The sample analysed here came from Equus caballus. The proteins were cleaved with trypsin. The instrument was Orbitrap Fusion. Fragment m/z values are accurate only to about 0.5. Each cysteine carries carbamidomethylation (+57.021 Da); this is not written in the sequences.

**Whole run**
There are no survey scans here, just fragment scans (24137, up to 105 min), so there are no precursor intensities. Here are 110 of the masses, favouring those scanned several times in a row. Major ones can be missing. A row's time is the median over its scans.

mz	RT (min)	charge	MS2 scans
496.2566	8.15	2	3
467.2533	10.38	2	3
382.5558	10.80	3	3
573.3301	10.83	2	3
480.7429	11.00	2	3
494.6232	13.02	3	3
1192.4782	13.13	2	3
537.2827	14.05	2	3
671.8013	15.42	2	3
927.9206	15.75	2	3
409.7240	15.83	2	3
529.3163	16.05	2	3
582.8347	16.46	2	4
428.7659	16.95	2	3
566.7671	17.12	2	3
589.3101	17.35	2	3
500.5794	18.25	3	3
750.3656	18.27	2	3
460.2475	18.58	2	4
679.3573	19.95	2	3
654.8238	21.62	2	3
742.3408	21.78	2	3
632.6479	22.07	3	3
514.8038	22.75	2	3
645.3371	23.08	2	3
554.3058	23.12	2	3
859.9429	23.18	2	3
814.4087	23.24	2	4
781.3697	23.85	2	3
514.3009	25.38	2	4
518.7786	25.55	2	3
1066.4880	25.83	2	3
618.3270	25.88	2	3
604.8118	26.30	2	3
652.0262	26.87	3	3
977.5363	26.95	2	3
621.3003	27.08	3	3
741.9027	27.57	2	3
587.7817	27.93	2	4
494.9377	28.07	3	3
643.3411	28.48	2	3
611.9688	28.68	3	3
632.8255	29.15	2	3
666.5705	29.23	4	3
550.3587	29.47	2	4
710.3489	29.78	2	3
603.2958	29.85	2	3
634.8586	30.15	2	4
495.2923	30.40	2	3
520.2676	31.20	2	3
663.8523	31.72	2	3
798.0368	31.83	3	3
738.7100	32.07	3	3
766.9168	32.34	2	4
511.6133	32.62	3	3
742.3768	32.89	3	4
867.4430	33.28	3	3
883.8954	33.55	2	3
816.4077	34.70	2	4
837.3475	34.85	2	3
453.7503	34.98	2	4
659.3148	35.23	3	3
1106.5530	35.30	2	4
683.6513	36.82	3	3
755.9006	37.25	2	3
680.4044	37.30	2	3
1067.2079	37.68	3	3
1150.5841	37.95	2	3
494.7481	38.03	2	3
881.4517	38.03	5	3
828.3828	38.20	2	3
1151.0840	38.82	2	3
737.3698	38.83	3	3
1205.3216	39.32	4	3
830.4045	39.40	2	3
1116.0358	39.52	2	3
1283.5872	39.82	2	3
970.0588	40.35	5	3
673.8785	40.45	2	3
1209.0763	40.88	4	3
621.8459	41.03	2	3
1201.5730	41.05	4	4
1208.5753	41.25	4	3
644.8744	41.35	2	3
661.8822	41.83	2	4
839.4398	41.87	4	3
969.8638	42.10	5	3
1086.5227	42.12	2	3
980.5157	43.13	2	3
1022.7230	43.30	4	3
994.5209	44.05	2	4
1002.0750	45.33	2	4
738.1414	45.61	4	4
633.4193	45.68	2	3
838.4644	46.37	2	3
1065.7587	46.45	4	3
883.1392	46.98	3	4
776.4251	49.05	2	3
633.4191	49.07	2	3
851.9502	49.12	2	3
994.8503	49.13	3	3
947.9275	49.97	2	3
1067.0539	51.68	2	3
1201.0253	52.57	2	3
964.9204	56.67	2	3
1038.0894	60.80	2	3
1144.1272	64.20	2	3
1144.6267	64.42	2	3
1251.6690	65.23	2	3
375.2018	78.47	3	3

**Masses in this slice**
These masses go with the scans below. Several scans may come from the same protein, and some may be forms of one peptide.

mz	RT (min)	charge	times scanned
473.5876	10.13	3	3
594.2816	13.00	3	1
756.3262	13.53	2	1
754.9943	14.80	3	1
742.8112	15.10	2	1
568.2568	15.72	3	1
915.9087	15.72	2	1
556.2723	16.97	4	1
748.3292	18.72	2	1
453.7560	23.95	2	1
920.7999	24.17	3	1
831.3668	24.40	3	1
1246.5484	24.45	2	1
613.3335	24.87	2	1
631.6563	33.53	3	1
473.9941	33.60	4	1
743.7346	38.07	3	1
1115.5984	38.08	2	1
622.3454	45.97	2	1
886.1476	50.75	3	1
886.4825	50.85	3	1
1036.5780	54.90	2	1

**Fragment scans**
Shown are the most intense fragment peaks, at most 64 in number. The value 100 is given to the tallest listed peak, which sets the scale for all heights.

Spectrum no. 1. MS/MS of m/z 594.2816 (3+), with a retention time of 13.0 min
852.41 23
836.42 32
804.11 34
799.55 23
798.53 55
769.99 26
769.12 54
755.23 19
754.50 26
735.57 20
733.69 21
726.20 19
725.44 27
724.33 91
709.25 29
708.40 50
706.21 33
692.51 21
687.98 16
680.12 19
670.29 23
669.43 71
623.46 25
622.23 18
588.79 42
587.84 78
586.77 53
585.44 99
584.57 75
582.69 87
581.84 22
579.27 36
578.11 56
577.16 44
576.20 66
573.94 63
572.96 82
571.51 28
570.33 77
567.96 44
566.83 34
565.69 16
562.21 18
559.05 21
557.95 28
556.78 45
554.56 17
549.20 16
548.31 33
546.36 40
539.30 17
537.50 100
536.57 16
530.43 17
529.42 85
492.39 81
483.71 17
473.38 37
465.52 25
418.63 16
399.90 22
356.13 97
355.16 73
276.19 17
Peak labels:
| m/z | ion |
|---|---|
| 276.19 | y2 +TR |
| 708.40 | y6 |
| 836.42 | y7 +Q |
| 492.39 | y8++ +M[Oxidation] |
| 570.33 | b6 |
| 669.43 | b7 +V |
| 798.53 | b8 +E |
| 399.90 | b8++ |
| 473.38 | b9++ +M[Oxidation] |
| 537.50 | b10++ +Q |
| 565.69 | b11++ +G |
| 623.46 | b12++ +D |
| 687.98 | b13++ +E |
| 804.11 | b15++ +MT |
| 556.78 | y9++ or y15+++ |
| 571.51 | b6 isotope |
| 670.29 | b7 isotope |
| 709.25 | y6 isotope |
| 799.55 | b8 isotope |
Potential peptides:
1) IRGGSVVEM[Oxidation]QGDEMTR, 0.95

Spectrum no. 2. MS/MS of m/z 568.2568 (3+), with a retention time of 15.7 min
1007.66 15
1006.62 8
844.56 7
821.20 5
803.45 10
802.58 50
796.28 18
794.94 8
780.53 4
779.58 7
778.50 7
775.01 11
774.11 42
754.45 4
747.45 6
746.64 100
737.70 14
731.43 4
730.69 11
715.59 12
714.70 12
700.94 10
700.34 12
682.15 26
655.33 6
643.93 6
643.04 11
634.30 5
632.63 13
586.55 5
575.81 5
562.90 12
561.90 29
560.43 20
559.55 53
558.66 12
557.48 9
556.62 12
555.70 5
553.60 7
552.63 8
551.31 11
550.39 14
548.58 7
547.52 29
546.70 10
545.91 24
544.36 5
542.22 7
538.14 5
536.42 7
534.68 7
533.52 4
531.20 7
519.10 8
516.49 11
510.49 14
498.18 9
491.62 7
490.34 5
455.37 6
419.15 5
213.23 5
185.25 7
Peak labels:
| m/z | ion |
|---|---|
| 754.45 | y6 |
| 534.68 | y10++ |
| 643.04 | y12++ +SE |
| 700.34 | y13++ +D |
| 774.11 | y14++ +F |
| 516.49 | y14+++ |
| 802.58 | y15++ +G |
| 419.15 | b4 |
| 510.49 | y4 or y14-H2O+++ |
Potential peptides:
1) VGFDSESAGVDEPEHK, 0.99

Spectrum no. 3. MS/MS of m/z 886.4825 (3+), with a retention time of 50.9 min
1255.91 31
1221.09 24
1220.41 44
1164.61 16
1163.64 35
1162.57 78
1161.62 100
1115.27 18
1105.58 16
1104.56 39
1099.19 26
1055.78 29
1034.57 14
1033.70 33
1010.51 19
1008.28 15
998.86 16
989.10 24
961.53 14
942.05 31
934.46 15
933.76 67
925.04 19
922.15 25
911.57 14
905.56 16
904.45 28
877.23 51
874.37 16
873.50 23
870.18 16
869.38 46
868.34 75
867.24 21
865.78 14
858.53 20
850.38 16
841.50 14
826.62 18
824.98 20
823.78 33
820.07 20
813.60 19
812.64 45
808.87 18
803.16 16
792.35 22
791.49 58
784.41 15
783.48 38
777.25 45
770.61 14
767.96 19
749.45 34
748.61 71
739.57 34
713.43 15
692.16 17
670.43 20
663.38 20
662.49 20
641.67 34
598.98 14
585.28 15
Peak labels:
| m/z | ion |
|---|---|
| 662.49 | y6 |
| 791.49 | y7 +E |
| 904.45 | y8 +L |
| 1033.70 | y9 +E |
| 1104.56 | y10 +A |
| 1161.62 | y11 +G |
| 873.50 | y16++ |
| 1115.27 | y20++ |
| 670.43 | b6 |
| 783.48 | b7 +I |
| 911.57 | b8 +Q |
| 641.67 | b11++ +KEL |
| 692.16 | b12++ +T |
| 748.61 | b13++ +I |
| 777.25 | b14++ +G |
| 812.64 | b15++ +A |
| 877.23 | b16++ +E |
| 933.76 | b17++ +L |
| 1055.78 | b19++ +ED |
| 1099.19 | b20++ +S |
| 1220.41 | b22++ +EI |
| 1255.91 | b23++ +A |
| 989.10 | b18-H2O++ |
| 784.41 | b7 isotope |
| 792.35 | y7 isotope |
| 905.56 | y8 isotope |
| 1034.57 | y9 isotope |
| 1105.58 | y10 isotope |
| 1162.57 | y11 isotope |
Potential peptides:
1) GELKELIQKELTIGAELEDSEIAK selected as M+1, 0.99

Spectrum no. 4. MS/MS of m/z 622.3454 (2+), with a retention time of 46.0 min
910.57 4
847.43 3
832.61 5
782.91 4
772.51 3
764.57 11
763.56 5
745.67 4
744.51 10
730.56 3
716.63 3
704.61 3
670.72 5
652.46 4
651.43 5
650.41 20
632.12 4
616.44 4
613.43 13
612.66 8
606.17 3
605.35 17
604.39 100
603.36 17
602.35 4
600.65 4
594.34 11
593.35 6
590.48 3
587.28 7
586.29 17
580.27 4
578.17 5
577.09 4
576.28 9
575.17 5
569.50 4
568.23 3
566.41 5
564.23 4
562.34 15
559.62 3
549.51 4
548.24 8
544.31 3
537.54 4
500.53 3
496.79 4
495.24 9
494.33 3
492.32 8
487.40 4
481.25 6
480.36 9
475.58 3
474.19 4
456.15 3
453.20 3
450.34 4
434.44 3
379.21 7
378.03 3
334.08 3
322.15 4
Peak labels:
| m/z | ion |
|---|---|
| 322.15 | y2 +FR |
| 379.21 | y3 +G |
| 480.36 | y4 +T |
| 593.35 | y5 +L |
| 650.41 | y6 +G |
| 763.56 | y7 +L |
| 910.57 | y8 +F |
| 594.34 | b5 |
| 764.57 | b7 +GL |
| 847.43 | b8-H2O |
| 576.28 | b5-H2O or y5-NH3 |
| 613.43 | parent-H2O++ |
Potential peptides:
1) LGYFLGLTGFR, 0.99

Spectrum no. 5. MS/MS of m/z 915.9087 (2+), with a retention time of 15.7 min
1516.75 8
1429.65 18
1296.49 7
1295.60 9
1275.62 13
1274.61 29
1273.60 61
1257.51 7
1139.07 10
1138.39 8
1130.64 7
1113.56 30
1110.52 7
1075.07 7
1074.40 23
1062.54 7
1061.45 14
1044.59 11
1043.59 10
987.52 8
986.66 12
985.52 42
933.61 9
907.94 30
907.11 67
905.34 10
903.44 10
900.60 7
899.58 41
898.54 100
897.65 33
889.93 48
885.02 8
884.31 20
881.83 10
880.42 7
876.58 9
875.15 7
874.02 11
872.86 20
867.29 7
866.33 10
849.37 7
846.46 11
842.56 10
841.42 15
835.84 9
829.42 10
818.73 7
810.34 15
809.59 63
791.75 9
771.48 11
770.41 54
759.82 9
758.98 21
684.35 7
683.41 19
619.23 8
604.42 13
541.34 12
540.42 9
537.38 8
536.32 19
Peak labels:
| m/z | ion |
|---|---|
| 536.32 | y4 |
| 683.41 | y5 +F |
| 770.41 | y6 +S |
| 841.42 | y7 +A |
| 898.54 | y8 +G |
| 985.52 | y9 +S |
| 1113.56 | y10 +Q |
| 1273.60 | y11 +C |
| 1429.65 | y13 +GV |
| 1516.75 | y14 +S |
| 758.98 | y14++ |
| 809.59 | y15++ +T |
| 846.46 | b8 |
| 933.61 | b9 +S |
| 1061.45 | b11 +GA |
| 1295.60 | b13 +SF |
| 880.42 | y8-H2O |
| 540.42 | b6-H2O |
| 541.34 | b6-NH3 |
| 829.42 | b8-NH3 |
| 1043.59 | b11-H2O |
| 1044.59 | b11-NH3 |
| 1130.64 | b12-H2O |
| 907.11 | parent-H2O++ |
| 537.38 | y4 isotope |
| 684.35 | y5 isotope |
| 771.48 | y6 isotope |
| 842.56 | y7 isotope |
| 899.58 | y8 isotope |
| 986.66 | y9 isotope |
| 1062.54 | b11 isotope |
| 1274.61 | y11 isotope |
| 1296.49 | b13 isotope |
Potential peptides:
1) VNTSGVCQSGASFCQTK, 0.99

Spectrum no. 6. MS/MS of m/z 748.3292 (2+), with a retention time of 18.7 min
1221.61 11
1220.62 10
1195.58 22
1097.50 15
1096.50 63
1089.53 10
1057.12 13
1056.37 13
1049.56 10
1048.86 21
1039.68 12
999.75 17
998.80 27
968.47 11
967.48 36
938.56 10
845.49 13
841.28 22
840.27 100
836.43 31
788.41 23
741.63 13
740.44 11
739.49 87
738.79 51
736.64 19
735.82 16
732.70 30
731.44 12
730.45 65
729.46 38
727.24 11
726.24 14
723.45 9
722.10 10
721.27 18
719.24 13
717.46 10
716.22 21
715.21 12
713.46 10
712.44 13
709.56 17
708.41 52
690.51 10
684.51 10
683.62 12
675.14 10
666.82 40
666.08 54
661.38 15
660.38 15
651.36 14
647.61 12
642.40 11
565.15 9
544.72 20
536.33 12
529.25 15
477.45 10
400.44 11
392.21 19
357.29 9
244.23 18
Peak labels:
| m/z | ion |
|---|---|
| 536.33 | y4 |
| 651.36 | y5 +D |
| 708.41 | y6 +G |
| 836.43 | y7 +Q |
| 967.48 | y8 +M |
| 1096.50 | y9 +E |
| 1195.58 | y10 +V |
| 529.25 | b6 |
| 660.38 | b7 +M |
| 788.41 | b8 +Q |
| 845.49 | b9 +G |
| 1089.53 | b11 +DE |
| 1220.62 | b12 +M |
| 642.40 | b7-H2O |
| 739.49 | parent-H2O++ |
| 709.56 | y6 isotope |
| 968.47 | y8 isotope |
| 1097.50 | y9 isotope |
Potential peptides:
1) GGSVVEMQGDEMTR, 0.99

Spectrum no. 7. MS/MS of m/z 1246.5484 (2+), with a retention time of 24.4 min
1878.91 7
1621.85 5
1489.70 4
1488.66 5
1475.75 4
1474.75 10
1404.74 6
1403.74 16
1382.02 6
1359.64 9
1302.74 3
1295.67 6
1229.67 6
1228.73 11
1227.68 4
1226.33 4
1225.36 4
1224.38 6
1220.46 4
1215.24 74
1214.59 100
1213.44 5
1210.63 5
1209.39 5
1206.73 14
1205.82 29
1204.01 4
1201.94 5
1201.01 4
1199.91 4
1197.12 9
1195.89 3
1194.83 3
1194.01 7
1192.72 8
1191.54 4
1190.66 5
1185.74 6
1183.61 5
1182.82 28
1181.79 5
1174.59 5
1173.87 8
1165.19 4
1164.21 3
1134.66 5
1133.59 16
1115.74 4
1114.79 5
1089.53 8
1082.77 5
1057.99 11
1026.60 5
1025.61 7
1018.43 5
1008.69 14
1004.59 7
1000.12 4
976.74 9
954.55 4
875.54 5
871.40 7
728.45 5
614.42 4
Peak labels:
| m/z | ion |
|---|---|
| 871.40 | y7 |
| 1018.43 | y8 +M[Oxidation] |
| 1089.53 | y9 +A |
| 1302.74 | y12 +GGV |
| 1359.64 | y13 +G |
| 1488.66 | y14 +E |
| 1878.91 | y17 +NFE |
| 1008.69 | y18++ +H |
| 1057.99 | y19++ +V |
| 614.42 | b5 |
| 728.45 | b6 +N |
| 875.54 | b7 +F |
| 1004.59 | b8 +E |
| 1133.59 | b9 +E |
| 1190.66 | b10 +G |
| 1403.74 | b13 +GGV |
| 1474.75 | b14 +A |
| 1621.85 | b15 +M[Oxidation] |
| 1173.87 | b21++ |
| 1227.68 | y11-H2O |
| 1134.66 | b9 isotope |
| 1191.54 | b10 isotope |
| 1404.74 | b13 isotope |
| 1475.75 | b14 isotope |
| 1489.70 | y14 isotope |
Potential peptides:
1) TYLVHNFEEGGGVAM[Oxidation]GM[Oxidation]YNQDK, 0.99

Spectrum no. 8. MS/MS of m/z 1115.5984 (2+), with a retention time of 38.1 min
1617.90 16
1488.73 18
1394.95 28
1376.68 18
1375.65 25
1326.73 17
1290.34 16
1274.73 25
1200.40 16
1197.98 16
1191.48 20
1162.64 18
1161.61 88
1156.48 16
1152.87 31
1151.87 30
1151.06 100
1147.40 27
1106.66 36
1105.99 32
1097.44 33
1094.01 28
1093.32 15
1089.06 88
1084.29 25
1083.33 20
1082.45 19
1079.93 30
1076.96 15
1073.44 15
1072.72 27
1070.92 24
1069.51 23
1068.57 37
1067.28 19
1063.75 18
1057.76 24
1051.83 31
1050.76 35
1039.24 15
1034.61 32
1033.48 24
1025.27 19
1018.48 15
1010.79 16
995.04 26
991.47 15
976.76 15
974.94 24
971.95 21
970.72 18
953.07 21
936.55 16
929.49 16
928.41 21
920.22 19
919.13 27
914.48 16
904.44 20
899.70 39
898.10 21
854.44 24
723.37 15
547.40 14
Peak labels:
| m/z | ion |
|---|---|
| 547.40 | y5 |
| 904.44 | y8 +LED |
| 1033.48 | y9 +E |
| 1161.61 | y11 +GA |
| 1274.73 | y12 +I |
| 1375.65 | y13 +T |
| 1488.73 | y14 +L |
| 1617.90 | y15 +E |
| 1050.76 | y19++ |
| 854.44 | b7 |
| 1068.57 | b9 +TI |
| 723.37 | b6-H2O |
| 1105.99 | parent-H2O++ |
| 1069.51 | b9 isotope |
| 1162.64 | y11 isotope |
| 1376.68 | y13 isotope |
Potential peptides:
1) ELIQKELTIGAELEDSEIAK selected as M+1, 0.90

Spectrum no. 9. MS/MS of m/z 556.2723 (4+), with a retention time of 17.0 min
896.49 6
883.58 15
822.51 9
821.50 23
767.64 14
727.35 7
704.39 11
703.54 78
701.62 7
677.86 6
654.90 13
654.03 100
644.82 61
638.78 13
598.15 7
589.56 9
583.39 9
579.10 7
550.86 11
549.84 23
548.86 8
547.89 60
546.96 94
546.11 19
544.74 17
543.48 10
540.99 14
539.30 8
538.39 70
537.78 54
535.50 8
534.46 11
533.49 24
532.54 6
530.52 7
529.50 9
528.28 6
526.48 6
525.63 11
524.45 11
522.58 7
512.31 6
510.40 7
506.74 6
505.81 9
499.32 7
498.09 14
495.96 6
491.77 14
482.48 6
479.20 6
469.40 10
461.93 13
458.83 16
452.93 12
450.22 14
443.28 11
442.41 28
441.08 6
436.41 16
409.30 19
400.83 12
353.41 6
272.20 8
Peak labels:
| m/z | ion |
|---|---|
| 589.56 | y9++ |
| 654.03 | y10++ +E |
| 436.41 | y10+++ |
| 703.54 | y11++ +V |
| 469.40 | y11+++ |
| 767.64 | y12++ +Q |
| 409.30 | b7++ |
| 458.83 | b8++ +V |
Potential peptides:
1) YKPVSNQVECHPYFTQPK, 0.85
2) other, 0.15

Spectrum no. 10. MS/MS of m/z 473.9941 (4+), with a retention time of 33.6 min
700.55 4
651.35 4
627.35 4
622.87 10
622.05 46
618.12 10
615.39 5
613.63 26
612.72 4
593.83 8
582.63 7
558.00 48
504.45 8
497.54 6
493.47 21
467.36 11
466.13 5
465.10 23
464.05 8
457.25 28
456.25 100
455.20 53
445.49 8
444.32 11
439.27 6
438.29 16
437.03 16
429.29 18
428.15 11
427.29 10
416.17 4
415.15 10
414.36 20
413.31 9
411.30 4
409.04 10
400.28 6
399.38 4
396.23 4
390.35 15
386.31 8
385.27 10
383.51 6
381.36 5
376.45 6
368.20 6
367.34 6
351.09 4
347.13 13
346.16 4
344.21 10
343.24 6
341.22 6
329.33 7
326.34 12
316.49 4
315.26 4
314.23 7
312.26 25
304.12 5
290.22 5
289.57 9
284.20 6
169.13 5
Peak labels:
| m/z | ion |
|---|---|
| 493.47 | y7++ |
| 558.00 | y8++ +E |
| 622.05 | y9++ +Q |
| 464.05 | y10+++ +F |
| 504.45 | b4 |
| 651.35 | b5 +F |
| 326.34 | b5++ |
| 390.35 | b6++ +Q |
| 455.20 | b7++ +E |
Potential peptides:
1) FKDIFQEIYDKQYR, 0.90

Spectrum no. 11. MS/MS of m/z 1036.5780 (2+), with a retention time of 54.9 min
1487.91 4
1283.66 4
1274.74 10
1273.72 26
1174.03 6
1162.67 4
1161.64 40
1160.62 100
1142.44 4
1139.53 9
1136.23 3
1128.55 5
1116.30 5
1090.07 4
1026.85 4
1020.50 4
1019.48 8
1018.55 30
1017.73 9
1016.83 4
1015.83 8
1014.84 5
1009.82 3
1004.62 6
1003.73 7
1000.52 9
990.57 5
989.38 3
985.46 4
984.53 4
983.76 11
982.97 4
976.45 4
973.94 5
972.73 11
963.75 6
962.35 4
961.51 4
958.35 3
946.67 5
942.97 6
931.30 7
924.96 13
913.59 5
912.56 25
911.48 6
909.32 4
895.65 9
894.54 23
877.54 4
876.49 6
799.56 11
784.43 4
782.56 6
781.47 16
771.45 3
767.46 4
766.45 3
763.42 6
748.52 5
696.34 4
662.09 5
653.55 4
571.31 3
Peak labels:
| m/z | ion |
|---|---|
| 1160.62 | y10 |
| 1273.72 | y11 +L |
| 1487.91 | y13 +TI |
| 799.56 | b7 |
| 912.56 | b8 +L |
| 781.47 | b7-H2O |
| 894.54 | b8-H2O |
| 771.45 | a7 |
| 913.59 | b8 isotope |
| 1161.64 | y10 isotope |
| 1274.74 | y11 isotope |
Potential peptides:
1) EITIQTILPPSDVYELLK, 0.60
2) other, 0.40

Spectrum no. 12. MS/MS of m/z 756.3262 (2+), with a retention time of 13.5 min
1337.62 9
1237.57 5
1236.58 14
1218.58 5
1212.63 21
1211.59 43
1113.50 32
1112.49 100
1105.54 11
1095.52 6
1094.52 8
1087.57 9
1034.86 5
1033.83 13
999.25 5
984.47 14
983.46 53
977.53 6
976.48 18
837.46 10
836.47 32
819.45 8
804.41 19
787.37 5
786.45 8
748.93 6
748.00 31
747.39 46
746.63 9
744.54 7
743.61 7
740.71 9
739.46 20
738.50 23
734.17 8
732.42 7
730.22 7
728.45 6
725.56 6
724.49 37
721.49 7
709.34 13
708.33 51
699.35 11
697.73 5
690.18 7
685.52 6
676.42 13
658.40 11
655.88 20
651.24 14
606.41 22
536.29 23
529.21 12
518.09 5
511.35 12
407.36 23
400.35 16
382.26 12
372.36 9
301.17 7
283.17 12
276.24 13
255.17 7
Against scan 6, this peptide measures about 15.99 Da heavier. Shared peaks include that scan's b6, y4, y5, y6 and y7. Moved by the same mass: that scan's b7 to 676.42, b8 to 804.41, b11 to 1105.54, b12 to 1236.58, y8 to 983.46.
Peak labels:
| m/z | ion |
|---|---|
| 276.24 | y2 +TR |
| 407.36 | y3 +M |
| 536.29 | y4 +E |
| 651.24 | y5 +D |
| 708.33 | y6 +G |
| 836.47 | y7 +Q |
| 983.46 | y8 +M[Oxidation] |
| 1112.49 | y9 +E |
| 1211.59 | y10 +V |
| 606.41 | y10++ |
| 655.88 | y11++ +V |
| 699.35 | y12++ +S |
| 301.17 | b4 |
| 400.35 | b5 +V |
| 529.21 | b6 +E |
| 676.42 | b7 +M[Oxidation] |
| 804.41 | b8 +Q |
| 976.48 | b10 +GD |
| 1105.54 | b11 +E |
| 1236.58 | b12 +M |
| 1337.62 | b13 +T |
| 819.45 | y7-NH3 |
| 1094.52 | y9-H2O |
| 283.17 | b4-H2O |
| 382.26 | b5-H2O |
| 511.35 | b6-H2O |
| 658.40 | b7-H2O |
| 786.45 | b8-H2O |
| 1087.57 | b11-H2O |
| 1218.58 | b12-H2O |
| 372.36 | a5 |
| 747.39 | parent-H2O++ |
| 709.34 | y6 isotope |
| 837.46 | y7 isotope |
| 977.53 | b10 isotope |
| 984.47 | y8 isotope |
| 1113.50 | y9 isotope |
| 1212.63 | y10 isotope |
| 1237.57 | b12 isotope |
Potential peptides:
1) GGSVVEM[Oxidation]QGDEMTR, 0.99

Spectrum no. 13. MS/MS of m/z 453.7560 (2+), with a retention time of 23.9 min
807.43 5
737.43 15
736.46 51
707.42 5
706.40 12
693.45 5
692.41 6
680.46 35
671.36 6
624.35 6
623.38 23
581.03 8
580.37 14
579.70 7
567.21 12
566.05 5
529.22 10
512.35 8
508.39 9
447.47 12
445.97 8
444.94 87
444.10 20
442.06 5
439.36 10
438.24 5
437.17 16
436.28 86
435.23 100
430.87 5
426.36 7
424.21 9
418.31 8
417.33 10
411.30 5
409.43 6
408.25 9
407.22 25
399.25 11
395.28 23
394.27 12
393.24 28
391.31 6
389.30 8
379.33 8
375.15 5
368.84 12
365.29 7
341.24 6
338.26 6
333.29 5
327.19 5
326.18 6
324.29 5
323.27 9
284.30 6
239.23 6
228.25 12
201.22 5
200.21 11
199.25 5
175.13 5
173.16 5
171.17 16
Peak labels:
| m/z | ion |
|---|---|
| 175.13 | y1 +R |
| 338.26 | y2 +Y |
| 395.28 | y3 +G |
| 508.39 | y4 +L |
| 623.38 | y5 +D |
| 736.46 | y6 +I |
| 368.84 | y6++ |
| 807.43 | y7 +A |
| 171.17 | b2 +VA |
| 284.30 | b3 +I |
| 399.25 | b4 +D |
| 512.35 | b5 +L |
| 444.94 | parent-H2O++ |
| 624.35 | y5 isotope |
| 737.43 | y6 isotope |
Potential peptides:
1) VAIDLGYR, 0.99

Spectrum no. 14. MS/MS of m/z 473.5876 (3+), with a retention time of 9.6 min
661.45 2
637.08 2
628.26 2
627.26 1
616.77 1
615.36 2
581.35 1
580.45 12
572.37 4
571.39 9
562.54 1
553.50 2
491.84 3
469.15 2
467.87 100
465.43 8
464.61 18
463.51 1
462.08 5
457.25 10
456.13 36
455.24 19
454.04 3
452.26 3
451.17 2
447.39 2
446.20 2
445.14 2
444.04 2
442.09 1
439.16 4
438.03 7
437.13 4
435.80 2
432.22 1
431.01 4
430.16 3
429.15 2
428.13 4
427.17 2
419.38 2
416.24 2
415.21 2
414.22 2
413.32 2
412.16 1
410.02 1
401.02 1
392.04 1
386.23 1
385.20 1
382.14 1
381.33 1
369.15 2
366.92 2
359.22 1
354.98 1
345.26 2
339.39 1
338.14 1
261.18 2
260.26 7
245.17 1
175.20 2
Peak labels:
| m/z | ion |
|---|---|
| 260.26 | y2 +LK |
| 446.20 | y4 +GE |
| 661.45 | y6 +SK |
| 430.16 | b4 |
| 580.45 | b11++ |
| 571.39 | b11-H2O++ |
| 467.87 | parent-H2O+++ |
Potential peptides:
1) EGDKNTLSKGELK, 0.99

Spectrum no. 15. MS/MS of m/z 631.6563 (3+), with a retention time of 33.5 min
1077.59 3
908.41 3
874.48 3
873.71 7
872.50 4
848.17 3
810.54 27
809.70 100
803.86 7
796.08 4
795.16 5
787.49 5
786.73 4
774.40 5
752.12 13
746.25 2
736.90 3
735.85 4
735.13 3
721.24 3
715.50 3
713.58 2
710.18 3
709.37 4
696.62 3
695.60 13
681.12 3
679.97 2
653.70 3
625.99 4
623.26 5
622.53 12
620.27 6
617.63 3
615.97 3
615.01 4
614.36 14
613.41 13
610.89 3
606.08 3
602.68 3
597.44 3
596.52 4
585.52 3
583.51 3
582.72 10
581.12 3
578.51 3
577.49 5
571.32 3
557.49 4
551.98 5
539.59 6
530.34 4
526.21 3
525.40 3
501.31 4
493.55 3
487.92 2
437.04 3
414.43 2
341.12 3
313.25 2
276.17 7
Peak labels:
| m/z | ion |
|---|---|
| 709.37 | y5 |
| 872.50 | y6 +Y |
| 695.60 | y10++ |
| 752.12 | y11++ +I |
| 809.70 | y12++ +D |
| 582.72 | y13+++ +K |
| 276.17 | b2 +FK |
| 908.41 | b7 |
Potential peptides:
1) FKDIFQEIYDKQYR, 0.99

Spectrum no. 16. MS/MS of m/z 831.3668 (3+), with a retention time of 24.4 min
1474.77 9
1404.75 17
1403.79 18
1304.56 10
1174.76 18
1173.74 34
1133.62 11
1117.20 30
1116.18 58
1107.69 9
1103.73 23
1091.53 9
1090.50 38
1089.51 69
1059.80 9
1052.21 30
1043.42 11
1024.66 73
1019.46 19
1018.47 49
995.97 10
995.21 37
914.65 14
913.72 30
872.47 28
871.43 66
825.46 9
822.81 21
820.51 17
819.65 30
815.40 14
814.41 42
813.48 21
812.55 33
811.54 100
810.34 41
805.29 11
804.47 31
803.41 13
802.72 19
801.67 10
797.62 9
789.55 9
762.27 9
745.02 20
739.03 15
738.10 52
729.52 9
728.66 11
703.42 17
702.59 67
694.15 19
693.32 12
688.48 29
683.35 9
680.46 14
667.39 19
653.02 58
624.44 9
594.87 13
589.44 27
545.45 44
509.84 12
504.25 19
Same neutral mass as scan 7, in a different charge state and at about the same time. The peaks in common include that scan's b9, b13, b14, b21++, y7, y8 and y9.
Peak labels:
| m/z | ion |
|---|---|
| 504.25 | y4 |
| 667.39 | y5 +Y |
| 814.41 | y6 +M[Oxidation] |
| 871.43 | y7 +G |
| 1018.47 | y8 +M[Oxidation] |
| 509.84 | y8++ |
| 1089.51 | y9 +A |
| 545.45 | y9++ |
| 594.87 | y10++ +V |
| 680.46 | y13++ +GGG |
| 745.02 | y14++ +E |
| 1133.62 | b9 |
| 624.44 | b11++ +GG |
| 1304.56 | b12 +G |
| 653.02 | b12++ |
| 1403.79 | b13 +V |
| 702.59 | b13++ |
| 1474.77 | b14 +A |
| 738.10 | b14++ |
| 811.54 | b15++ +M[Oxidation] |
| 913.72 | b17++ +GM[Oxidation] |
| 995.21 | b18++ +Y |
| 1052.21 | b19++ +N |
| 1116.18 | b20++ +Q |
| 1173.74 | b21++ +D |
| 825.46 | parent-H2O+++ |
| 815.40 | y6 isotope |
| 872.47 | y7 isotope |
| 1019.46 | y8 isotope |
| 1090.50 | y9 isotope |
| 1404.75 | b13 isotope |
Potential peptides:
1) TYLVHNFEEGGGVAM[Oxidation]GM[Oxidation]YNQDK, 0.99

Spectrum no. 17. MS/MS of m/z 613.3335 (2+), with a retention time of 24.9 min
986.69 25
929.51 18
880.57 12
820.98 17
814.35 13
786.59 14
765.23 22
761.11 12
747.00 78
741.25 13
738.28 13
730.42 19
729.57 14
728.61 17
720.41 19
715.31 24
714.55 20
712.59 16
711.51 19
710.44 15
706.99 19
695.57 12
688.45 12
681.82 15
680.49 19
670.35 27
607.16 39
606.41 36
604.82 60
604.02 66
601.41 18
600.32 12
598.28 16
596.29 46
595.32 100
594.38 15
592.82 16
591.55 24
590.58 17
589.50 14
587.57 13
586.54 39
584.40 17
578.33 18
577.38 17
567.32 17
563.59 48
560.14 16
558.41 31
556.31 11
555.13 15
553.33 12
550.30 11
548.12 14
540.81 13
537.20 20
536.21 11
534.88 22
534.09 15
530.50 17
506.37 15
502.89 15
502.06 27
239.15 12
Peak labels:
| m/z | ion |
|---|---|
| 670.35 | y6 |
| 814.35 | y8 +GS |
| 929.51 | y9 +D |
| 563.59 | y11++ +PV |
| 555.13 | b6 |
| 765.23 | b8 +PI |
| 880.57 | b9 +D |
| 537.20 | b6-H2O |
| 604.02 | parent-H2O++ |
Potential peptides:
1) VPVDGSPIDIGR selected as M+1, 0.98

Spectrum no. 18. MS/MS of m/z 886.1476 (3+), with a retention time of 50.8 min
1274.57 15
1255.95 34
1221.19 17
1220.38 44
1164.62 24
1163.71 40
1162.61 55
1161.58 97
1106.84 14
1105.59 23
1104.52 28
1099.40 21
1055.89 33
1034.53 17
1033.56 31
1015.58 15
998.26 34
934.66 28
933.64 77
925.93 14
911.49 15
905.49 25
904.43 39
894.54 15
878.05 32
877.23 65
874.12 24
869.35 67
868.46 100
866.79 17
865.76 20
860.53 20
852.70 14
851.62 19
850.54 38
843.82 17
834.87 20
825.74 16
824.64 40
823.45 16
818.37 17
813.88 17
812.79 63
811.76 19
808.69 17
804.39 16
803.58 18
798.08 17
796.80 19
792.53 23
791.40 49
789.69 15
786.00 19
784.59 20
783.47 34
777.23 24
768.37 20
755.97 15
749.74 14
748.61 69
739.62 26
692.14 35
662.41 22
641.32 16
Peak labels:
| m/z | ion |
|---|---|
| 662.41 | y6 |
| 791.40 | y7 +E |
| 904.43 | y8 +L |
| 1033.56 | y9 +E |
| 1104.52 | y10 +A |
| 1161.58 | y11 +G |
| 1274.57 | y12 +I |
| 783.47 | b7 |
| 911.49 | b8 +Q |
| 692.14 | b12++ |
| 748.61 | b13++ +I |
| 777.23 | b14++ +G |
| 812.79 | b15++ +A |
| 877.23 | b16++ +E |
| 933.64 | b17++ +L |
| 998.26 | b18++ +E |
| 1055.89 | b19++ +D |
| 1220.38 | b22++ +SEI |
| 1255.95 | b23++ +A |
| 894.54 | b8-NH3 |
| 739.62 | b13-H2O++ |
| 803.58 | b15-H2O++ |
| 784.59 | b7 isotope |
| 792.53 | y7 isotope |
| 905.49 | y8 isotope |
| 1034.53 | y9 isotope |
| 1105.59 | y10 isotope |
| 1162.61 | y11 isotope |
Potential peptides:
1) GELKELIQKELTIGAELEDSEIAK, 0.99

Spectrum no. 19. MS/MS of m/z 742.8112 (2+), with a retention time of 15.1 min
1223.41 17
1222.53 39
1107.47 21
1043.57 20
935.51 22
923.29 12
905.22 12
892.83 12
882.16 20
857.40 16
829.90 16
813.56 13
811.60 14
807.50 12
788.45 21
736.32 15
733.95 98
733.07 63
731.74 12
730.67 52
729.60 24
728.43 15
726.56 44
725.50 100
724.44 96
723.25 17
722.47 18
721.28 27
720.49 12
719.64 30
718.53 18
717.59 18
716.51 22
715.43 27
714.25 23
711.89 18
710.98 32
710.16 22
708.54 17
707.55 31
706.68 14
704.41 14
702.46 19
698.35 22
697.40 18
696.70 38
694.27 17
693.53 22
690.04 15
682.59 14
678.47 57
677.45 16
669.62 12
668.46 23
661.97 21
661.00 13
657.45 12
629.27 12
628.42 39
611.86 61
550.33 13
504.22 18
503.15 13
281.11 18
Peak labels:
| m/z | ion |
|---|---|
| 628.42 | y5 |
| 788.45 | y6 +C |
| 935.51 | y7 +M[Oxidation] |
| 1107.47 | y9 +GD |
| 1222.53 | y10 +D |
| 611.86 | y10++ |
| 550.33 | b5 |
| 697.40 | b6 +M[Oxidation] |
| 857.40 | b7 +C |
| 733.95 | parent-H2O++ |
| 629.27 | y5 isotope |
| 1223.41 | y10 isotope |
Potential peptides:
1) YVDGDM[Oxidation]CPDQIR, 0.99

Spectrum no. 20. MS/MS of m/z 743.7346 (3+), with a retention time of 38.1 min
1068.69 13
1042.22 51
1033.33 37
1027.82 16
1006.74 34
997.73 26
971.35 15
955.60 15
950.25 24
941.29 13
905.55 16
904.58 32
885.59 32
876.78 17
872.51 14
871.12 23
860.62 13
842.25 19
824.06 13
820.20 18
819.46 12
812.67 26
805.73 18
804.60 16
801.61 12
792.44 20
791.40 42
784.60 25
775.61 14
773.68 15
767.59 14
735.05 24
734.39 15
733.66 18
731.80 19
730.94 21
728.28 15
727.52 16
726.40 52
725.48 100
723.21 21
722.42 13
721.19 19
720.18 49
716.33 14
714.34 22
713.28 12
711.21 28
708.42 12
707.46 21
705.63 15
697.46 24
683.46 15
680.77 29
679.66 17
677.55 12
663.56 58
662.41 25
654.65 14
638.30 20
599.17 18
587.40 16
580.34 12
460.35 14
Against scan 18, the neutral mass is about 427.24 Da lighter. The peaks in common include that scan's y6, y7 and y8. Shifted by that mass, divided by the ion's charge: that scan's b15++ to 599.17 (b11++ here), b16++ to 663.56 (b12++ here), b17++ to 720.18 (b13++ here), b18++ to 784.60 (b14++ here), b19++ to 842.25 (b15++ here).
Peak labels:
| m/z | ion |
|---|---|
| 460.35 | y4 |
| 662.41 | y6 +DS |
| 791.40 | y7 +E |
| 904.58 | y8 +L |
| 955.60 | b8 |
| 1068.69 | b9 +I |
| 599.17 | b11++ +GA |
| 663.56 | b12++ +E |
| 720.18 | b13++ +L |
| 784.60 | b14++ +E |
| 842.25 | b15++ +D |
| 885.59 | b16++ +S |
| 950.25 | b17++ +E |
| 1006.74 | b18++ +I |
| 1042.22 | b19++ +A |
| 1033.33 | y9 or b19-H2O++ |
| 792.44 | y7 isotope |
| 905.55 | y8 isotope |
Potential peptides:
1) ELIQKELTIGAELEDSEIAK, 0.98

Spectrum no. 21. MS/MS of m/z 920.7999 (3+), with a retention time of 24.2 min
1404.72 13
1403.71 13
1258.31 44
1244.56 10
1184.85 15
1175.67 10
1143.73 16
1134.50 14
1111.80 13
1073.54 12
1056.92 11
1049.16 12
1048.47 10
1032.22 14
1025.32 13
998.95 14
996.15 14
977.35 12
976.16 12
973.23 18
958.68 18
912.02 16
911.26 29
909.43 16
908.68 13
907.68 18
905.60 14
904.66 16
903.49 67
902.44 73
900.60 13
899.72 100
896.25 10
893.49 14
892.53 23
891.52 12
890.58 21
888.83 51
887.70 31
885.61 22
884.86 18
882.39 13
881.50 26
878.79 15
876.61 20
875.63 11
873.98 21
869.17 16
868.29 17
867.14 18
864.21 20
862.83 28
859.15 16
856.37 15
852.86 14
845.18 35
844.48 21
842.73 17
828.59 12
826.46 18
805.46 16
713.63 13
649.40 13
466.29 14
Peak labels:
| m/z | ion |
|---|---|
| 466.29 | y8++ |
| 1143.73 | y10 +PD |
| 1403.71 | y12 +PY |
| 844.48 | y14++ +RK |
| 902.44 | y15++ +D |
| 887.70 | y23+++ |
| 1073.54 | b10 |
| 973.23 | b17++ |
| 1258.31 | b22++ |
| 958.68 | y16++ or b9 |
| 1404.72 | y12 isotope |
Potential peptides:
1) VALSNM[Oxidation]NVIDRKPYPDDENVVEVK, 0.90

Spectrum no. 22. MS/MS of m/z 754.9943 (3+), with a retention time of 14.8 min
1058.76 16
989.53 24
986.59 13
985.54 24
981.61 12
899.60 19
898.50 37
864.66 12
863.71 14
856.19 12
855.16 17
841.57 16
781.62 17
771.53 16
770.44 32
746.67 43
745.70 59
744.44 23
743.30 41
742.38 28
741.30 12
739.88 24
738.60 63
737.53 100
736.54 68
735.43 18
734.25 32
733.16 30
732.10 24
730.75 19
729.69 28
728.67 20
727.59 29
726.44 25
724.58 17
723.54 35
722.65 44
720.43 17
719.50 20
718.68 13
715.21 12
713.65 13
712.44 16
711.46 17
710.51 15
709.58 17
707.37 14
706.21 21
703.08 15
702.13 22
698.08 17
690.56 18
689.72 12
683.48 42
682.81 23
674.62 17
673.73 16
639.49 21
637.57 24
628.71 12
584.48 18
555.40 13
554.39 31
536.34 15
Peak labels:
| m/z | ion |
|---|---|
| 536.34 | y4 |
| 683.48 | y5 +F |
| 770.44 | y6 +S |
| 841.57 | y7 +A |
| 898.50 | y8 +G |
| 985.54 | y9 +S |
| 637.57 | y11++ +CQ |
| 989.53 | b9 |
| 639.49 | b11++ +CQ |
| 711.46 | b13++ +SG |
| 1058.76 | b19++ |
| 771.53 | y6 isotope |
| 899.60 | y8 isotope |
| 986.59 | y9 isotope |
Potential peptides:
1) CDRVNTSGVCQSGASFCQTK selected as M+1, 0.99

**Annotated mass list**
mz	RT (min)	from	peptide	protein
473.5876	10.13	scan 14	EGDKNTLSKGELK	S100A6
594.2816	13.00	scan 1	IRGGSVVEM[Oxidation]QGDEMTR	IDH1
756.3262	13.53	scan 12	GGSVVEM[Oxidation]QGDEMTR	IDH1
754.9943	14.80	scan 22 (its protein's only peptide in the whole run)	CDRVNTSGVCQSGASFCQTK selected as M+1	Uncharacterized protein (A0A9L0SPJ1) (rests on one peptide)
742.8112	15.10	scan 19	YVDGDM[Oxidation]CPDQIR	IGF2R
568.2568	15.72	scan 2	VGFDSESAGVDEPEHK	IGF2R
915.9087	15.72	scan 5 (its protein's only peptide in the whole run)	VNTSGVCQSGASFCQTK	Uncharacterized protein (A0A9L0SPJ1) (rests on one peptide)
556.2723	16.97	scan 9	YKPVSNQVECHPYFTQPK	a variant or close relative of AKR1B1
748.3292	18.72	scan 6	GGSVVEMQGDEMTR	IDH1
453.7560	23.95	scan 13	VAIDLGYR	AKR1B1
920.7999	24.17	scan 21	VALSNM[Oxidation]NVIDRKPYPDDENVVEVK	NPEPPS
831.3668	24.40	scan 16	TYLVHNFEEGGGVAM[Oxidation]GM[Oxidation]YNQDK	IDH1
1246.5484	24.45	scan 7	TYLVHNFEEGGGVAM[Oxidation]GM[Oxidation]YNQDK	IDH1
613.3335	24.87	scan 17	VPVDGSPIDIGR selected as M+1	IGF2R
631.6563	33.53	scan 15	FKDIFQEIYDKQYR	IDH1
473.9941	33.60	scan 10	FKDIFQEIYDKQYR	IDH1
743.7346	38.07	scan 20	ELIQKELTIGAELEDSEIAK	S100A6
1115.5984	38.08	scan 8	ELIQKELTIGAELEDSEIAK selected as M+1	S100A6
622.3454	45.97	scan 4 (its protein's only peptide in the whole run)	LGYFLGLTGFR	HIBCH (rests on one peptide)
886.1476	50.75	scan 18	GELKELIQKELTIGAELEDSEIAK	S100A6
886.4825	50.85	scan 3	GELKELIQKELTIGAELEDSEIAK selected as M+1	S100A6
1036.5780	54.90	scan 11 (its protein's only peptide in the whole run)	EITIQTILPPSDVYELLK (uncertain)	Podocalyxin (A0A3Q2IG74), if the peptide is right (rests on one peptide)

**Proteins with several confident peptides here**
- Scans 1, 6, 7, 10, 12, 15 and 16: 4 peptides of isocitrate dehydrogenase (NADP(+)) (IDH1, A0A9L0TM63). These scans cover residues 232-247, 393-414 and 450-463 of its 641 residues.
- Scans 2, 17 and 19: 3 peptides of Cation-independent mannose-6-phosphate receptor (IGF2R, F6VWA8). These scans cover residues 1434-1445, 1694-1705 and 2261-2276 of its 2472 residues.
- Scans 3, 8, 14, 18 and 20: 3 peptides of Protein S100-A6 (S100A6, O77691). These scans cover residues 23-55 of its 92 residues.
- Scans 5 and 22: 2 peptides of Uncharacterized protein (A0A9L0SPJ1). These scans cover residues 27-46 of its 137 residues.
- Scans 9 and 13: 2 peptides of Aldo-keto reductase family 1 member B1 (AKR1B1, A0A3Q2HCD2) or of its close relatives.